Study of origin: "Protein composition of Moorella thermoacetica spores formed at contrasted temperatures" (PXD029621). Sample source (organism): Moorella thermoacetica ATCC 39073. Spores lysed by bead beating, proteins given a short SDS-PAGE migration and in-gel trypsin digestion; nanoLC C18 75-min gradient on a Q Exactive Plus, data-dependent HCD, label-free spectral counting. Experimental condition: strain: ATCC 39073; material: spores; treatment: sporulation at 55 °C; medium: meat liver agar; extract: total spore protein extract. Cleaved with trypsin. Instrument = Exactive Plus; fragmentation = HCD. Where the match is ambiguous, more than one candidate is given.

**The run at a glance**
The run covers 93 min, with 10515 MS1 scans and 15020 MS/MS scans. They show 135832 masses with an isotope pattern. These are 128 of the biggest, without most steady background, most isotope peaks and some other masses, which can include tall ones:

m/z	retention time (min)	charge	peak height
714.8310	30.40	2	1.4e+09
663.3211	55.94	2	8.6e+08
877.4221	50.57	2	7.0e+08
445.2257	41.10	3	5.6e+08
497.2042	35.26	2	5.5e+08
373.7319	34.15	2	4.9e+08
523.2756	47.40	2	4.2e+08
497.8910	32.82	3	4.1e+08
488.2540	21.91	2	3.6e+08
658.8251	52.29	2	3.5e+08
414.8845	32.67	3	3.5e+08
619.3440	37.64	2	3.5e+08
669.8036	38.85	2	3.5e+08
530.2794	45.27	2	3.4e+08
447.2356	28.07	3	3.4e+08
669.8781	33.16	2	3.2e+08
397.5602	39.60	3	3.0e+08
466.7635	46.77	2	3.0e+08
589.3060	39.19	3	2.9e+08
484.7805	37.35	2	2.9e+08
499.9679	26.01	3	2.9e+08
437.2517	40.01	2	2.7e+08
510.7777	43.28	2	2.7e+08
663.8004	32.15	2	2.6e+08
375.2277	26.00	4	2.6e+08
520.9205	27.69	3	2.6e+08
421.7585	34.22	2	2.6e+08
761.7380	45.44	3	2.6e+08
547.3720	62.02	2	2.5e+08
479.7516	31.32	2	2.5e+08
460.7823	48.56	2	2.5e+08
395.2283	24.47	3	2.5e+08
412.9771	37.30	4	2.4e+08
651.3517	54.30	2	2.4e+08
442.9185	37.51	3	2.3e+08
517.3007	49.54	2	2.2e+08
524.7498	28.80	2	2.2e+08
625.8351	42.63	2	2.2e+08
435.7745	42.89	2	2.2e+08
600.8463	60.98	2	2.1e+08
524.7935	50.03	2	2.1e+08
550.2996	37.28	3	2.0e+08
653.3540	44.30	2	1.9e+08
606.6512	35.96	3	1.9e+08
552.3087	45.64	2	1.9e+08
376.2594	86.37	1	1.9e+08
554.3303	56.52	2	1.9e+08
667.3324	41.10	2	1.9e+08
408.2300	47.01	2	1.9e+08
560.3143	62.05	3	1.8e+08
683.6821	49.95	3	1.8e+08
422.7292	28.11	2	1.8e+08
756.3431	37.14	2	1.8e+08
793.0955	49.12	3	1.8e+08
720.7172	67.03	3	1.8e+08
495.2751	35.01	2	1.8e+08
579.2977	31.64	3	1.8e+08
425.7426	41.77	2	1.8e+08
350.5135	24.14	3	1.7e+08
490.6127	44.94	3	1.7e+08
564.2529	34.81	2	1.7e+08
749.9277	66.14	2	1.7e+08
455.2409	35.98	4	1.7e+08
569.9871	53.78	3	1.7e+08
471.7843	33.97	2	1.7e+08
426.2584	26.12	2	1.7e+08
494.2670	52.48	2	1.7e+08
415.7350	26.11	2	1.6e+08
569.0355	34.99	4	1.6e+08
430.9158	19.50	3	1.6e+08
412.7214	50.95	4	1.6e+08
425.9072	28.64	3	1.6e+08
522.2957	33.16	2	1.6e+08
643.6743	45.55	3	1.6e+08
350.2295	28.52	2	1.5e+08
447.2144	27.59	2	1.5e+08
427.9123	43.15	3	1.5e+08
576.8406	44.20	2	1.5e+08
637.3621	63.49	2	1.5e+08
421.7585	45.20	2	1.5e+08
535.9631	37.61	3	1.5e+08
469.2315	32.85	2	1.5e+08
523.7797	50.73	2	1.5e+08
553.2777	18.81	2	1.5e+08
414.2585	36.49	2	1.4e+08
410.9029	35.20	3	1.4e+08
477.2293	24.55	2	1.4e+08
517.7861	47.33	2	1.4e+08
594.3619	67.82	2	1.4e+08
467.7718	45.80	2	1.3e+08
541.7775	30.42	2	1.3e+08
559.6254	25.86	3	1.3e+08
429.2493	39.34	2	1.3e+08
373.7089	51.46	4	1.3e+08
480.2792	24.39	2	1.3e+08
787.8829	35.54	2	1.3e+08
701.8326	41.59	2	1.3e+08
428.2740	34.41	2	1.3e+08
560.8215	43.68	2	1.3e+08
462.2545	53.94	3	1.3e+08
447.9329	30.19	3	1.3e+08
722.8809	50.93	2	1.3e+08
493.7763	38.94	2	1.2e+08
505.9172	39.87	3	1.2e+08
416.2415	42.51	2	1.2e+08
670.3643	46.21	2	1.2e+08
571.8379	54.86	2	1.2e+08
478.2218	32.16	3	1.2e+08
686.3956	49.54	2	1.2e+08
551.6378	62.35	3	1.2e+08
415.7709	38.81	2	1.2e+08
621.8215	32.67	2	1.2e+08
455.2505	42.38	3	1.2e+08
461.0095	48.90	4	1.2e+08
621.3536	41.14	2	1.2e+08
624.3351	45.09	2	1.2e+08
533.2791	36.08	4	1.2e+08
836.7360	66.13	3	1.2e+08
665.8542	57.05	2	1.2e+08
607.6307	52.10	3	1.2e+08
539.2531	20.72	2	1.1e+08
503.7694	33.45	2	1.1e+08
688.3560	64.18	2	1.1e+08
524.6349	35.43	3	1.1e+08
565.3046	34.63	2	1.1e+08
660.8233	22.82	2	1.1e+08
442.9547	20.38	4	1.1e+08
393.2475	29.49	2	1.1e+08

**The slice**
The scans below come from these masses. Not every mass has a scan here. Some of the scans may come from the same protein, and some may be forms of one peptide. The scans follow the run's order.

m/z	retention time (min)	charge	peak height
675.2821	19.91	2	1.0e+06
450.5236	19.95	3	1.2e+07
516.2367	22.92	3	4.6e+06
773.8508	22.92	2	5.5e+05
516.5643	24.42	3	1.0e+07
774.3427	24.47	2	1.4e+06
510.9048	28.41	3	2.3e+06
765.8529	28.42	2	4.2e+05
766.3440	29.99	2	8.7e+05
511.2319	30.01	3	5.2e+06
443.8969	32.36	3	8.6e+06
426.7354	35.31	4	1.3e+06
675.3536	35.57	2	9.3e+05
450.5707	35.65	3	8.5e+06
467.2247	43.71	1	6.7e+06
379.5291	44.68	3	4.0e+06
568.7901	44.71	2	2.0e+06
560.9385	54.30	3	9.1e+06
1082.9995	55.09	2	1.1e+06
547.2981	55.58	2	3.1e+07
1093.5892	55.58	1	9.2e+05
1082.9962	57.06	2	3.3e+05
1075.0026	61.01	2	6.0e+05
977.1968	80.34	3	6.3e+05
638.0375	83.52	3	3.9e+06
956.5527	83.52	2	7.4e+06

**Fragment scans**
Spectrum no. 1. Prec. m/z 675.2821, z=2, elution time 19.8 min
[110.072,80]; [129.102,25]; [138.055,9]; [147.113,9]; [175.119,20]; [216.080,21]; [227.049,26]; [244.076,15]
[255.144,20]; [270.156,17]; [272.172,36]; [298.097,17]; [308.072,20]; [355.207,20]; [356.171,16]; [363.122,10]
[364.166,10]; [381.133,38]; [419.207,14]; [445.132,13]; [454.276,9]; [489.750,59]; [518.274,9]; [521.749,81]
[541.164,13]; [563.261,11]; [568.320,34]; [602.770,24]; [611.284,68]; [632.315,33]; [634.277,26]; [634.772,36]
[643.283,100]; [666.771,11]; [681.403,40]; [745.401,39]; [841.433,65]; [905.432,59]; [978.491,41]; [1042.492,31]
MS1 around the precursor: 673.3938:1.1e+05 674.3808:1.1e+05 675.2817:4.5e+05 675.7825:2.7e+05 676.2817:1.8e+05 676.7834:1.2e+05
Possible identities:
1. C[Carbamidomethyl]M[Oxidation]HC[Carbamidomethyl]INVM[Oxidation]PR (prob. 0.99)
Explained peaks: immonium H (110.072), y1 (175.119), b2-CH4SO (244.076), y2-NH3 (255.144), y2 (272.172), b2 (308.072), y3-CH4SO (355.207), b3-CH4SO (381.133), y3 (419.207), b3 (445.132), y4-CH4SO (454.276), y8-CH4SO 2+ (489.750), y4 (518.274), y8 2+ (521.749), b4-CH4SO (541.164), y5-CH4SO (568.320), y5 (632.315), prec-CH4SO 2+ (643.283), prec-NH3 2+ (666.771), y6-CH4SO (681.403), y6 (745.401), y7-CH4SO (841.433), y7 (905.432), y8-CH4SO (978.491), y8 (1042.492)

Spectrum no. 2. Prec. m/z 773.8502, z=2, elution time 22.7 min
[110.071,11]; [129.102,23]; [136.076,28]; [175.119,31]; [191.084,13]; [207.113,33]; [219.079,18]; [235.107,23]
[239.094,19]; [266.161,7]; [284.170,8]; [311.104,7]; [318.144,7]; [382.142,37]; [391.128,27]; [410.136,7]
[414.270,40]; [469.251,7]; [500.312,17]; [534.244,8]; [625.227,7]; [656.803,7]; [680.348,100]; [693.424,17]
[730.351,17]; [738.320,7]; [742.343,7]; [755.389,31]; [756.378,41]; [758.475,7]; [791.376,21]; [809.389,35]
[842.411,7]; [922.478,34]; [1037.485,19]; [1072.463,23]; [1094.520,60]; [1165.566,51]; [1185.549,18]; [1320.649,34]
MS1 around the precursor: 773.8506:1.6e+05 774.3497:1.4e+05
Possible identities:
1. AYM[Oxidation]AGDIEPNGGAHK (prob. 0.99)
Explained peaks: immonium H (110.071), y1-H2O (129.102), immonium Y (136.076), int. M[Oxidation]A-CO (191.084), a2 (207.113), int. M[Oxidation]A (219.079), b2 (235.107), y2-H2O (266.161), y2 (284.170), int. YM[Oxidation] (311.104), b3-CH4SO (318.144), b3 (382.142), int. M[Oxidation]AGD (391.128), y5 (469.251), int. PNGGAH (534.244), b6 (625.227), y13 2+ (656.803), y7 (680.348), b7 (738.320), y8-H2O (791.376), y8 (809.389), y9 (922.478), y10 (1037.485), y11 (1094.520), y12 (1165.566)

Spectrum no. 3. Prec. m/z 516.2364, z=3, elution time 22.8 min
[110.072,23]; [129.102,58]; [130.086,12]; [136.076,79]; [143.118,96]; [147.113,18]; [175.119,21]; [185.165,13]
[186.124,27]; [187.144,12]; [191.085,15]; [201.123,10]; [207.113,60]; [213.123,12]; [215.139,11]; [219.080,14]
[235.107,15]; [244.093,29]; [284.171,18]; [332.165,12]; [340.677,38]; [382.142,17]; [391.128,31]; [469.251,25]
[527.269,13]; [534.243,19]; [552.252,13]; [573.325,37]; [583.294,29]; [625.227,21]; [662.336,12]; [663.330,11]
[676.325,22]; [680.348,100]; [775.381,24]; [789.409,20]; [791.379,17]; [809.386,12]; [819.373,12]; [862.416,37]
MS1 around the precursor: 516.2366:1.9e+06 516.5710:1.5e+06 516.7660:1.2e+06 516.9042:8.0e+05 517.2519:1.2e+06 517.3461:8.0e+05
The same neutral mass as scan 2, at another charge and at about the same time. The peaks in common include scan 2's b2, b3, b6, y2, y5, y7 and y8.
Possible identities:
1. AYM[Oxidation]AGDIEPNGGAHK (prob. 0.99)
Explained peaks: immonium H (110.072), y1-H2O (129.102), y1-NH3 (130.086), immonium Y (136.076), y1 (147.113), int. M[Oxidation]A-CO (191.085), a2 (207.113), int. M[Oxidation]A (219.080), b2 (235.107), int. AGD (244.093), y2 (284.171), y7-NH3 2+ (332.165), y7 2+ (340.677), b3 (382.142), int. M[Oxidation]AGD (391.128), y5 (469.251), int. PNGGAH (534.243), y6 (583.294), b6 (625.227), y7 (680.348), y8-H2O (791.379), y8 (809.386)

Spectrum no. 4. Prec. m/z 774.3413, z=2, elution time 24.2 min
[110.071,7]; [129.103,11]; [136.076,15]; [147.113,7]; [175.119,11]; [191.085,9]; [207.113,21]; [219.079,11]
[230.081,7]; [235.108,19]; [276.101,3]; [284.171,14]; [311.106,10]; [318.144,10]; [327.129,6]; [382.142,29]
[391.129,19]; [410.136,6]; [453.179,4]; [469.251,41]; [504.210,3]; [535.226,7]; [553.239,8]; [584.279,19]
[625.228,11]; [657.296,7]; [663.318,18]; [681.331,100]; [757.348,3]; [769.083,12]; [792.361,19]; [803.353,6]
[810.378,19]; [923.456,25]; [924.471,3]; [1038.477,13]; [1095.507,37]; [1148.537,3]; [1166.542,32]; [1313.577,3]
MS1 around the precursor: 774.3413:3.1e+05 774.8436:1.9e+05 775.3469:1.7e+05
Against scan 3, the neutral mass is about 0.98 Da heavier. Recurring here: scan 3's b2, b3, b6, y1, y2 and y5. Shifted by that mass: scan 3's y6 to 584.279, y7 to 681.331, y8 to 810.378.
Possible identities:
1. AYM[Oxidation]AGDIEPN[Deamidated]GGAHK (prob. 0.99)
Explained peaks: immonium H (110.071), y1-H2O (129.103), immonium Y (136.076), y1 (147.113), int. M[Oxidation]A-CO (191.085), a2 (207.113), int. M[Oxidation]A (219.079), b2 (235.108), int. M[Oxidation]AG (276.101), y2 (284.171), int. YM[Oxidation] (311.106), b3-CH4SO (318.144), int. PN[Deamidated]GG (327.129), b3 (382.142), int. M[Oxidation]AGD (391.129), b4 (453.179), y5 (469.251), int. PN[Deamidated]GGAH (535.226), y6 (584.279), b6 (625.228), y13 2+ (657.296), y7 (681.331), y8-H2O (792.361), b8-CH4SO (803.353), y8 (810.378), y9 (923.456), y10 (1038.477), y11 (1095.507), y12-H2O (1148.537), y12 (1166.542), y13 (1313.577)

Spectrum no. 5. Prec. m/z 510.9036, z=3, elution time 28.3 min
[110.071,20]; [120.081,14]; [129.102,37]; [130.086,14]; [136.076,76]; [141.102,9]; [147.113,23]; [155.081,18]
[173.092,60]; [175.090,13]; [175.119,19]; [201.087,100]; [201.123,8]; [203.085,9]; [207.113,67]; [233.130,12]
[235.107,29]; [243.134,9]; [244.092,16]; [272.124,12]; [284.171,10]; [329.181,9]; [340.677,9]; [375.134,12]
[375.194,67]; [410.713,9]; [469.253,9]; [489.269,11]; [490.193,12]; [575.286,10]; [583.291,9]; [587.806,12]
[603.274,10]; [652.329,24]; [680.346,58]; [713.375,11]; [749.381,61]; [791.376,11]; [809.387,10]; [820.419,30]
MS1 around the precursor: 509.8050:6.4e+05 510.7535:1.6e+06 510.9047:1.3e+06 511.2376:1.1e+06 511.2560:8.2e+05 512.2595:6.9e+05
Compared with scan 2, this peptide measures about 16.00 Da lighter. Recurring here: scan 2's b2, y2, y5, y7 and y8.
Possible identities:
1. AYMAGDIEPNGGAHK (prob. 0.99)
Explained peaks: immonium H (110.071), y1-H2O (129.102), y1-NH3 (130.086), immonium Y (136.076), y1 (147.113), a2 (207.113), b2 (235.107), int. AGD (244.092), y2 (284.171), y7 2+ (340.677), int. MAGD (375.134), y5 (469.253), y6 (583.291), y7 (680.346), y8-H2O (791.376), y8 (809.387)

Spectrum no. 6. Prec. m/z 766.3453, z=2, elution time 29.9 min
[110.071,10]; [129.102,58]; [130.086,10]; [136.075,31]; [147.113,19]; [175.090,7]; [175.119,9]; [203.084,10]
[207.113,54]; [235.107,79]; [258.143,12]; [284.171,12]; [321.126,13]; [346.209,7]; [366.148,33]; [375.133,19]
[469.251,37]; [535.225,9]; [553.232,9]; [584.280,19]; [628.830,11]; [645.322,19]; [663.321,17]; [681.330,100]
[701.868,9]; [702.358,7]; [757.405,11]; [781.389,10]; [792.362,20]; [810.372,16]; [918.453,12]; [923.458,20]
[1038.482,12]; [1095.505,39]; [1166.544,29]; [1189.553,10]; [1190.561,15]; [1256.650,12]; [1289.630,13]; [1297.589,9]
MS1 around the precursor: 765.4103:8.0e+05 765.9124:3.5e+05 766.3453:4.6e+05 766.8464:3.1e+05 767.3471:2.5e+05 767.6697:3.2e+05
Compared with scan 5, the neutral mass is about 0.99 Da heavier. Shared peaks include scan 5's b2, y1, y2 and y5. Shifted by that mass: that scan's y6 to 584.280, y7 to 681.330, y8 to 810.372.
Possible identities:
1. AYMAGDIEPN[Deamidated]GGAHK (prob. 0.99)
Explained peaks: immonium H (110.071), y1-H2O (129.102), y1-NH3 (130.086), immonium Y (136.075), y1 (147.113), int. MA-CO (175.090), int. MA (203.084), a2 (207.113), b2 (235.107), y2 (284.171), b3 (366.148), int. MAGD (375.133), y5 (469.251), int. PN[Deamidated]GGAH (535.225), y6 (584.280), y7 (681.330), y8-H2O (792.362), y8 (810.372), y9 (923.458), y10 (1038.482), y11 (1095.505), y12 (1166.544), y13 (1297.589)

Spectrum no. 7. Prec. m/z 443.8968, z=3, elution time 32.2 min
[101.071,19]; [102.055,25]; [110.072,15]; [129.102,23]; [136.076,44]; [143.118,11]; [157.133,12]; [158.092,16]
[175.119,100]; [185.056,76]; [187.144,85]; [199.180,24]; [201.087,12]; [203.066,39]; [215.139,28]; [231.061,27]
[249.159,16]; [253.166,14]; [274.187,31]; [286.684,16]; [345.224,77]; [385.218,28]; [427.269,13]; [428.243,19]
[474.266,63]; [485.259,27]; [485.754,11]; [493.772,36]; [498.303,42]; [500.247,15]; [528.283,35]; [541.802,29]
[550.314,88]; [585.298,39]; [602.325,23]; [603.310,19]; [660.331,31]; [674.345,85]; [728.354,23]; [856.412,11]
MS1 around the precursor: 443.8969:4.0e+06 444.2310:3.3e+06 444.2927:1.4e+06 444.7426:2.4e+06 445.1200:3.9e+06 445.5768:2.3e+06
Possible identities:
1. DDIRIDQEAVR (prob. 0.99)
Explained peaks: immonium Q (101.071), immonium E (102.055), y1-NH3 (158.092), y1 (175.119), int. EA (201.087), a2 (203.066), b2 (231.061), y2 (274.187), y3 (345.224), int. DIR (385.218), y4 (474.266), y8-NH3 2+ (485.259), y8 2+ (493.772), int. DIRI (498.303), b4 (500.247), y9-NH3 2+ (541.802), y9 2+ (550.314), y5-NH3 (585.298), y5 (602.325), b6 (728.354), b7 (856.412)

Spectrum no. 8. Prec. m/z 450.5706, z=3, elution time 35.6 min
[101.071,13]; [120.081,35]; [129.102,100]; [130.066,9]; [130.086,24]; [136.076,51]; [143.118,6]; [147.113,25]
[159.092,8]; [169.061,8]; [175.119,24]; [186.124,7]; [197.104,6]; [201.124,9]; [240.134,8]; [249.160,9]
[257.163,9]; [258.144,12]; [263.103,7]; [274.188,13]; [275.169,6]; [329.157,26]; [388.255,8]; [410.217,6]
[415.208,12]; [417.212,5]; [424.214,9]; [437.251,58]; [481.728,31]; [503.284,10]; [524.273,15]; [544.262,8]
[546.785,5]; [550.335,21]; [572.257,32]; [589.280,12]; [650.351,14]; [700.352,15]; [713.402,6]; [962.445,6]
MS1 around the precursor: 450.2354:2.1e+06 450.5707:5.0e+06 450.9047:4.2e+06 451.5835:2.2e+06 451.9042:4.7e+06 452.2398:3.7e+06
Possible identities:
1. GRDWGKFDIQK (prob. 0.99)
Explained peaks: immonium Q (101.071), immonium F (120.081), y1-H2O (129.102), y1-NH3 (130.086), y1 (147.113), immonium W (159.092), int. GK (186.124), b2-NH3 (197.104), y2-NH3 (258.144), int. FD (263.103), y2 (275.169), b3 (329.157), y3 (388.255), b7-H2O 2+ (415.208), b7 2+ (424.214), b8 2+ (481.728), y4 (503.284), a5 (544.262), b5 (572.257), y5 (650.351), b6 (700.352), b8 (962.445)

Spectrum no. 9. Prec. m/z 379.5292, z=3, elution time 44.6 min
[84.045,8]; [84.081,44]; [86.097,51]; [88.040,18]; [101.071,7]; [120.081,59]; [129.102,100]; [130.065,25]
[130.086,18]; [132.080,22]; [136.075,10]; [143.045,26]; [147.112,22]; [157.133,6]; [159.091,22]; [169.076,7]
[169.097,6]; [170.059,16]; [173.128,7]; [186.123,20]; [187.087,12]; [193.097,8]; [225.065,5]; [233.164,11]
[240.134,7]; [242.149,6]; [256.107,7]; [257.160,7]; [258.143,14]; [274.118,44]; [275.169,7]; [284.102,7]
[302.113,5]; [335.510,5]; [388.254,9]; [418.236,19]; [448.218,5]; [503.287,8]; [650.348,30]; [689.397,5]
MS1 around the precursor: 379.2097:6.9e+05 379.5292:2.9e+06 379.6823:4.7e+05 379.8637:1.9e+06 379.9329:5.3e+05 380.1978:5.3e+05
Against scan 8, the neutral mass is about 213.12 Da lighter. Recurring here: that scan's y1, y2, y3 and y5.
Possible identities:
1. DWGKFDIQK (prob. 0.99)
Explained peaks: immonium Q-NH3 (84.045), immonium K-NH3 (84.081), immonium L/I (86.097), a1 (88.040), immonium Q (101.071), immonium F (120.081), y1-H2O (129.102), y1-NH3 (130.086), y1 (147.112), immonium W (159.091), int. GK (186.123), int. IQ (242.149), y2-H2O (257.160), y2-NH3 (258.143), a2 (274.118), y2 (275.169), b2-H2O (284.102), b2 (302.113), y3 (388.254), y7 2+ (418.236), int. GKFD (448.218), y5 (650.348)

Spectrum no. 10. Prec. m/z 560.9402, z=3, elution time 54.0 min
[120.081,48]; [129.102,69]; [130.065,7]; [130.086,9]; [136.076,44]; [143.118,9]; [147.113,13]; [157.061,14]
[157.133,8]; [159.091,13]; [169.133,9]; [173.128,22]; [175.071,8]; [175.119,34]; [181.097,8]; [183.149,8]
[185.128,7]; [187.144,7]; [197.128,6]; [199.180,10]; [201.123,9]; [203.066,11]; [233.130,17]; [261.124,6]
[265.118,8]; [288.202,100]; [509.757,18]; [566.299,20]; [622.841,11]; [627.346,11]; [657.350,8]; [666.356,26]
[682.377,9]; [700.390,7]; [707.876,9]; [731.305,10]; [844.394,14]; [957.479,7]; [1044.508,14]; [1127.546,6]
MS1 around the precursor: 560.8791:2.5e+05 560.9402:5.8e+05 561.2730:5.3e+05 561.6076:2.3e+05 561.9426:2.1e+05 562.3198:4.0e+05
Possible identities:
1. SDM[Oxidation]SLIGTWRDDIR (prob. 0.99)
Explained peaks: immonium W (159.091), a2 (175.071), y1 (175.119), b2 (203.066), y2 (288.202), y8 2+ (509.757), y9 2+ (566.299), y10 2+ (622.841), y11-H2O 2+ (657.350), y11 2+ (666.356)

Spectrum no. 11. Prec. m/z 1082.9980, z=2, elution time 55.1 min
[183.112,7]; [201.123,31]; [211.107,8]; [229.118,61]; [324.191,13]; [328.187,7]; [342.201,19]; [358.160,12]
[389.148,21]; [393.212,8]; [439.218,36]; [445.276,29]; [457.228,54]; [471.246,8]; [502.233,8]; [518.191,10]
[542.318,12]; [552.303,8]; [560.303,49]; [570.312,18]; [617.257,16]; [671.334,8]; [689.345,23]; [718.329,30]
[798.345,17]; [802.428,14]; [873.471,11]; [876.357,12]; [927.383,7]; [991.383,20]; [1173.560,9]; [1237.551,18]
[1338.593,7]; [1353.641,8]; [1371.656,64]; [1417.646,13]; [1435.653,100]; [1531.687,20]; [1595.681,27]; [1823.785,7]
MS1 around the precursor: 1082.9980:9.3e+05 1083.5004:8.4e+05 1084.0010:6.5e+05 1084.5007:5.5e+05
Possible identities:
1. EVIDLC[Carbamidomethyl]PTGC[Carbamidomethyl]M[Oxidation]ALEDGQLK (prob. 0.99)
Explained peaks: a2 (201.123), b2-H2O (211.107), b2 (229.118), b3-H2O (324.191), int. VID (328.187), b3 (342.201), int. LED (358.160), int. DLC[Carbamidomethyl] (389.148), b4-H2O (439.218), y4 (445.276), b4 (457.228), int. IDLC[Carbamidomethyl] (502.233), a5 (542.318), b5-H2O (552.303), y5 (560.303), b5 (570.312), y6-H2O (671.334), y6 (689.345), y13 2+ (718.329), y14 2+ (798.345), y7 (802.428), y8 (873.471), y11-CH4SO (1173.560), y11 (1237.551), y12 (1338.593), y13-CH4SO (1371.656), y13-H2O (1417.646), y13 (1435.653), y14-CH4SO (1531.687), y14 (1595.681), y16 (1823.785)

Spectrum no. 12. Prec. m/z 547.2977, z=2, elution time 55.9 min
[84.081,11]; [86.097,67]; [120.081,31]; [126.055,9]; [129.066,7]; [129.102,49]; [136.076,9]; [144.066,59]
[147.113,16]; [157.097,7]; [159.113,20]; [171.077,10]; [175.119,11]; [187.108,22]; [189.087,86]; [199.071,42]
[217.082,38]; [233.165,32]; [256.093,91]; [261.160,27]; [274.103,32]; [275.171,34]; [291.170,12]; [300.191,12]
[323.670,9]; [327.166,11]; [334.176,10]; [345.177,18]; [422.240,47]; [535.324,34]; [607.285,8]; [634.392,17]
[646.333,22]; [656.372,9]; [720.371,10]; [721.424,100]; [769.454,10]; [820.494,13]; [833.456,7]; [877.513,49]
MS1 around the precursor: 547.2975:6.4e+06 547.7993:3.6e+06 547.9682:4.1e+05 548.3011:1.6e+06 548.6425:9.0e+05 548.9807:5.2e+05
Possible identities:
1. DTGVSVLFGAK (prob. 0.99)
Explained peaks: immonium K-NH3 (84.081), immonium L/I (86.097), immonium F (120.081), int. GA (129.066), y1-H2O (129.102), y1 (147.113), int. GV (157.097), int. VS-CO (159.113), int. VS (187.108), a2 (189.087), b2-H2O (199.071), b2 (217.082), int. LF-CO (233.165), b3-H2O (256.093), int. LF (261.160), b3 (274.103), y3 (275.171), int. SVL (300.191), int. TGVS (345.177), y4 (422.240), y5 (535.324), y6 (634.392), y7 (721.424), y8 (820.494), y9 (877.513)

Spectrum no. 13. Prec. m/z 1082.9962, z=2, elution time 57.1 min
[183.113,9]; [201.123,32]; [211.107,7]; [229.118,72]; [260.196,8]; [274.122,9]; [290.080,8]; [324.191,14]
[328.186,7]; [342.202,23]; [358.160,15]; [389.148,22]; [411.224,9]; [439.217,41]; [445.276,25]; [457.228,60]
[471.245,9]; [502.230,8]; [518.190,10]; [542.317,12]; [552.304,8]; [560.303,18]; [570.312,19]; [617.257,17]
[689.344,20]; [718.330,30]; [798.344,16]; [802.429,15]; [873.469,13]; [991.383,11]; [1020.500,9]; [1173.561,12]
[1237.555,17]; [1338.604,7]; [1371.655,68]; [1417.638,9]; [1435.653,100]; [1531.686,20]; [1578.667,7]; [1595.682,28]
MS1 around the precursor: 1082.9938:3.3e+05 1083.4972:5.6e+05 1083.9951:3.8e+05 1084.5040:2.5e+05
The same precursor as scan 11, but 2 min later. The peaks in common include that scan's y7, y8, y11, y12, y13, y13 2+, y14 and y14 2+.
Possible identities:
1. EVIDLC[Carbamidomethyl]PTGC[Carbamidomethyl]M[Oxidation]ALEDGQLK (prob. 0.99)
Explained peaks: a2 (201.123), b2-H2O (211.107), b2 (229.118), y2 (260.196), int. LC[Carbamidomethyl] (274.122), b3-H2O (324.191), int. VID (328.186), b3 (342.202), int. LED (358.160), int. DLC[Carbamidomethyl] (389.148), b4-H2O (439.217), y4 (445.276), b4 (457.228), int. IDLC[Carbamidomethyl] (502.230), a5 (542.317), b5-H2O (552.304), y5 (560.303), b5 (570.312), y6 (689.344), y13 2+ (718.330), y14 2+ (798.344), y7 (802.429), y8 (873.469), y9 (1020.500), y11-CH4SO (1173.561), y11 (1237.555), y12 (1338.604), y13-CH4SO (1371.655), y13-H2O (1417.638), y13 (1435.653), y14-CH4SO (1531.686), y14-NH3 (1578.667), y14 (1595.682)

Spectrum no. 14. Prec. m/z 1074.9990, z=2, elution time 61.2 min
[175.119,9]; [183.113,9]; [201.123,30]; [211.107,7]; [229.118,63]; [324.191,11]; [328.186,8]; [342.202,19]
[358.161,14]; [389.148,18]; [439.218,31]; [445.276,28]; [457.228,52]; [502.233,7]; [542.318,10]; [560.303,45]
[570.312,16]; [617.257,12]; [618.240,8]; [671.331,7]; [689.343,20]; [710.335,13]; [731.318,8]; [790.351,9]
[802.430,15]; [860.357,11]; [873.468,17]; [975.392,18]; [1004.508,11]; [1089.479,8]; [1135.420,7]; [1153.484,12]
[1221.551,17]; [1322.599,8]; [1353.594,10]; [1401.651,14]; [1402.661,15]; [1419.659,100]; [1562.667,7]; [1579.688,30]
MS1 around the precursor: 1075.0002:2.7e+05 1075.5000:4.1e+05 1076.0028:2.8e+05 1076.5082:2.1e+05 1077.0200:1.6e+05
Compared with scan 13, this peptide measures about 15.99 Da lighter. Shared peaks include scan 13's b3, b4, b5, y4, y5, y6, y7 and y8. Shifted by that mass, divided by the ion's charge: that scan's y9 to 1004.508, y11 to 1221.551, y12 to 1322.599, y13 to 1419.659, y13 2+ to 710.335.
Possible identities:
1. EVIDLC[Carbamidomethyl]PTGC[Carbamidomethyl]MALEDGQLK (prob. 0.99)
Explained peaks: a2 (201.123), b2-H2O (211.107), b2 (229.118), b3-H2O (324.191), int. VID (328.186), b3 (342.202), int. LED (358.161), int. DLC[Carbamidomethyl] (389.148), b4-H2O (439.218), y4 (445.276), b4 (457.228), int. IDLC[Carbamidomethyl] (502.233), a5 (542.318), y5 (560.303), b5 (570.312), int. PTGC[Carbamidomethyl]MA (618.240), y6-H2O (671.331), y6 (689.343), y13 2+ (710.335), y14 2+ (790.351), y7 (802.430), y8 (873.468), y9 (1004.508), y11 (1221.551), y12 (1322.599), y13-H2O (1401.651), y13-H2O isotope (1402.661), y13 (1419.659), y14-NH3 (1562.667), y14 (1579.688)

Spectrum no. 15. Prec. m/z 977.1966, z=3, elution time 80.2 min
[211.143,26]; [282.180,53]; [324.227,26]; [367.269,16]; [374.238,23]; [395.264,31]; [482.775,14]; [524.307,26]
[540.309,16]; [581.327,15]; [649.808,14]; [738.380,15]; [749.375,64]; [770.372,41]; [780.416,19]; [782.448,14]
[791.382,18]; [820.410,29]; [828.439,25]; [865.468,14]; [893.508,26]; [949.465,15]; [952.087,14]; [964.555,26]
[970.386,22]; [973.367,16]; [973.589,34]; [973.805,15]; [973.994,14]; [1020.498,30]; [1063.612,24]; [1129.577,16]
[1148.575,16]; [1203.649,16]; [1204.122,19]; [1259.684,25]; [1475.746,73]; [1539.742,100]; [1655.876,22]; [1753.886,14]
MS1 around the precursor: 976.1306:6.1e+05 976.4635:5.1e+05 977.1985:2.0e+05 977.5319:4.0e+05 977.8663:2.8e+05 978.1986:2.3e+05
Possible identities:
1. APILEGAQLAVLTIPFM[Oxidation]KAEAPYDNIK (prob. 0.98)
Explained peaks: int. PI (211.143), b3 (282.180), int. PIL (324.227), a4 (367.269), y3 (374.238), b4 (395.264), b5 (524.307), b6 (581.327), y13-CH4SO 2+ (738.380), y6 (749.375), y13 2+ (770.372), b8 (780.416), y7 (820.410), b9 (893.508), y8 (949.465), b10 (964.555), y9 (1020.498), b11 (1063.612), y10 (1148.575), y22 2+ (1203.649), y13-CH4SO (1475.746), y13 (1539.742), y15 (1753.886)

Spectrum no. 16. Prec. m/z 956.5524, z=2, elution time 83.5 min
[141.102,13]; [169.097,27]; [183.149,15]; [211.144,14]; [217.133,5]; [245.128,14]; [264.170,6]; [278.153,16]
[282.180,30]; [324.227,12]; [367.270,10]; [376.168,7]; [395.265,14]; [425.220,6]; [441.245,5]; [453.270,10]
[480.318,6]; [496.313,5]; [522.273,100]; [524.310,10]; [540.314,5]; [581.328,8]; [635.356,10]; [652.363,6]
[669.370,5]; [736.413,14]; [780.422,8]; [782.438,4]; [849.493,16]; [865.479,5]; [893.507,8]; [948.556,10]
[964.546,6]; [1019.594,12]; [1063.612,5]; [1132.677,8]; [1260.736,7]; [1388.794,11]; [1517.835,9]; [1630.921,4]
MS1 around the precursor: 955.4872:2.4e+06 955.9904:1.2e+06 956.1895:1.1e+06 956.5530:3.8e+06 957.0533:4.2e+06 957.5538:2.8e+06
Relative to scan 15, the neutral mass is about 1017.48 Da lighter. The peaks in common include scan 15's b3, b4, b5, b6, b8, b9, b10 and b11. Shifted by that mass: scan 15's y13 to 522.273 (y4 here).
Possible identities:
1. APILEGAQLAVLTIPFMK (prob. 0.99)
Explained peaks: a2 (141.102), b2 (169.097), int. PI-CO (183.149), int. PI (211.144), int. PF-CO (217.133), int. PF (245.128), b3-H2O (264.170), y2 (278.153), b3 (282.180), int. PIL (324.227), a4 (367.270), int. PFM (376.168), b4 (395.265), y3 (425.220), int. PILE (453.270), a5 (496.313), y4 (522.273), b5 (524.310), b6 (581.328), y5 (635.356), b7 (652.363), b8 (780.422), y7 (849.493), b9 (893.507), y8 (948.556), b10 (964.546), y9 (1019.594), b11 (1063.612), y10 (1132.677), y11 (1260.736), y13 (1388.794), y14 (1517.835), y15 (1630.921)

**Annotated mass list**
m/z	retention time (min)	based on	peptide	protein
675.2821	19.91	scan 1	C[Carbamidomethyl]M[Oxidation]HC[Carbamidomethyl]INVM[Oxidation]PR	Dissimilatory sulfite reductase alpha subunit (Q2RI32)
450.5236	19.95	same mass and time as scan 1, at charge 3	C[Carbamidomethyl]M[Oxidation]HC[Carbamidomethyl]INVM[Oxidation]PR	Dissimilatory sulfite reductase alpha subunit (Q2RI32)
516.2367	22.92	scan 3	AYM[Oxidation]AGDIEPNGGAHK	Dissimilatory sulfite reductase alpha subunit (Q2RI32)
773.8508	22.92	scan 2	AYM[Oxidation]AGDIEPNGGAHK	Dissimilatory sulfite reductase alpha subunit (Q2RI32)
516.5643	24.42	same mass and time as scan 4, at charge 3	AYM[Oxidation]AGDIEPN[Deamidated]GGAHK	Dissimilatory sulfite reductase alpha subunit (Q2RI32)
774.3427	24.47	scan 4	AYM[Oxidation]AGDIEPN[Deamidated]GGAHK	Dissimilatory sulfite reductase alpha subunit (Q2RI32)
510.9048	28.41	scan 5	AYMAGDIEPNGGAHK	Dissimilatory sulfite reductase alpha subunit (Q2RI32)
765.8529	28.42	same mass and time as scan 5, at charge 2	AYMAGDIEPNGGAHK	Dissimilatory sulfite reductase alpha subunit (Q2RI32)
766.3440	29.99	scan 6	AYMAGDIEPN[Deamidated]GGAHK	Dissimilatory sulfite reductase alpha subunit (Q2RI32)
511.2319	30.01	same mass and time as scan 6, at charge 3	AYMAGDIEPN[Deamidated]GGAHK	Dissimilatory sulfite reductase alpha subunit (Q2RI32)
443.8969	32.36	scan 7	DDIRIDQEAVR	Dissimilatory sulfite reductase alpha subunit (Q2RI32)
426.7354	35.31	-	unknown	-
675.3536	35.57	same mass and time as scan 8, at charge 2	GRDWGKFDIQK	Dissimilatory sulfite reductase alpha subunit (Q2RI32)
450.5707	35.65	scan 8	GRDWGKFDIQK	Dissimilatory sulfite reductase alpha subunit (Q2RI32)
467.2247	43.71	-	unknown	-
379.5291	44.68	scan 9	DWGKFDIQK	Dissimilatory sulfite reductase alpha subunit (Q2RI32)
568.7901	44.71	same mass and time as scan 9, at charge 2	DWGKFDIQK	Dissimilatory sulfite reductase alpha subunit (Q2RI32)
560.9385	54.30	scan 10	SDM[Oxidation]SLIGTWRDDIR	Dissimilatory sulfite reductase alpha subunit (Q2RI32)
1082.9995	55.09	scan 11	EVIDLC[Carbamidomethyl]PTGC[Carbamidomethyl]M[Oxidation]ALEDGQLK	Dissimilatory sulfite reductase alpha subunit (Q2RI32)
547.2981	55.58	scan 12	DTGVSVLFGAK	Dissimilatory sulfite reductase alpha subunit (Q2RI32)
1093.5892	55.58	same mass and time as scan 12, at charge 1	DTGVSVLFGAK	Dissimilatory sulfite reductase alpha subunit (Q2RI32)
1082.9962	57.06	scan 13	EVIDLC[Carbamidomethyl]PTGC[Carbamidomethyl]M[Oxidation]ALEDGQLK	Dissimilatory sulfite reductase alpha subunit (Q2RI32)
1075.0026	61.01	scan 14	EVIDLC[Carbamidomethyl]PTGC[Carbamidomethyl]MALEDGQLK	Dissimilatory sulfite reductase alpha subunit (Q2RI32)
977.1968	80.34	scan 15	APILEGAQLAVLTIPFM[Oxidation]KAEAPYDNIK	Dissimilatory sulfite reductase alpha subunit (Q2RI32)
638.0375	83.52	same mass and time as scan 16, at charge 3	APILEGAQLAVLTIPFMK	Dissimilatory sulfite reductase alpha subunit (Q2RI32)
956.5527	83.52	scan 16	APILEGAQLAVLTIPFMK	Dissimilatory sulfite reductase alpha subunit (Q2RI32)

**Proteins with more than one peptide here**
- Scans 1, 2, 3, 4, 5, 6, 7, 8, 9, 10, 11, 12, 13, 14, 15 and 16: 10 peptides of Dissimilatory sulfite reductase alpha subunit (Moth_1601, Q2RI32). These scans cover residues 267-332, 341-350 and 357-394 of its 472 residues.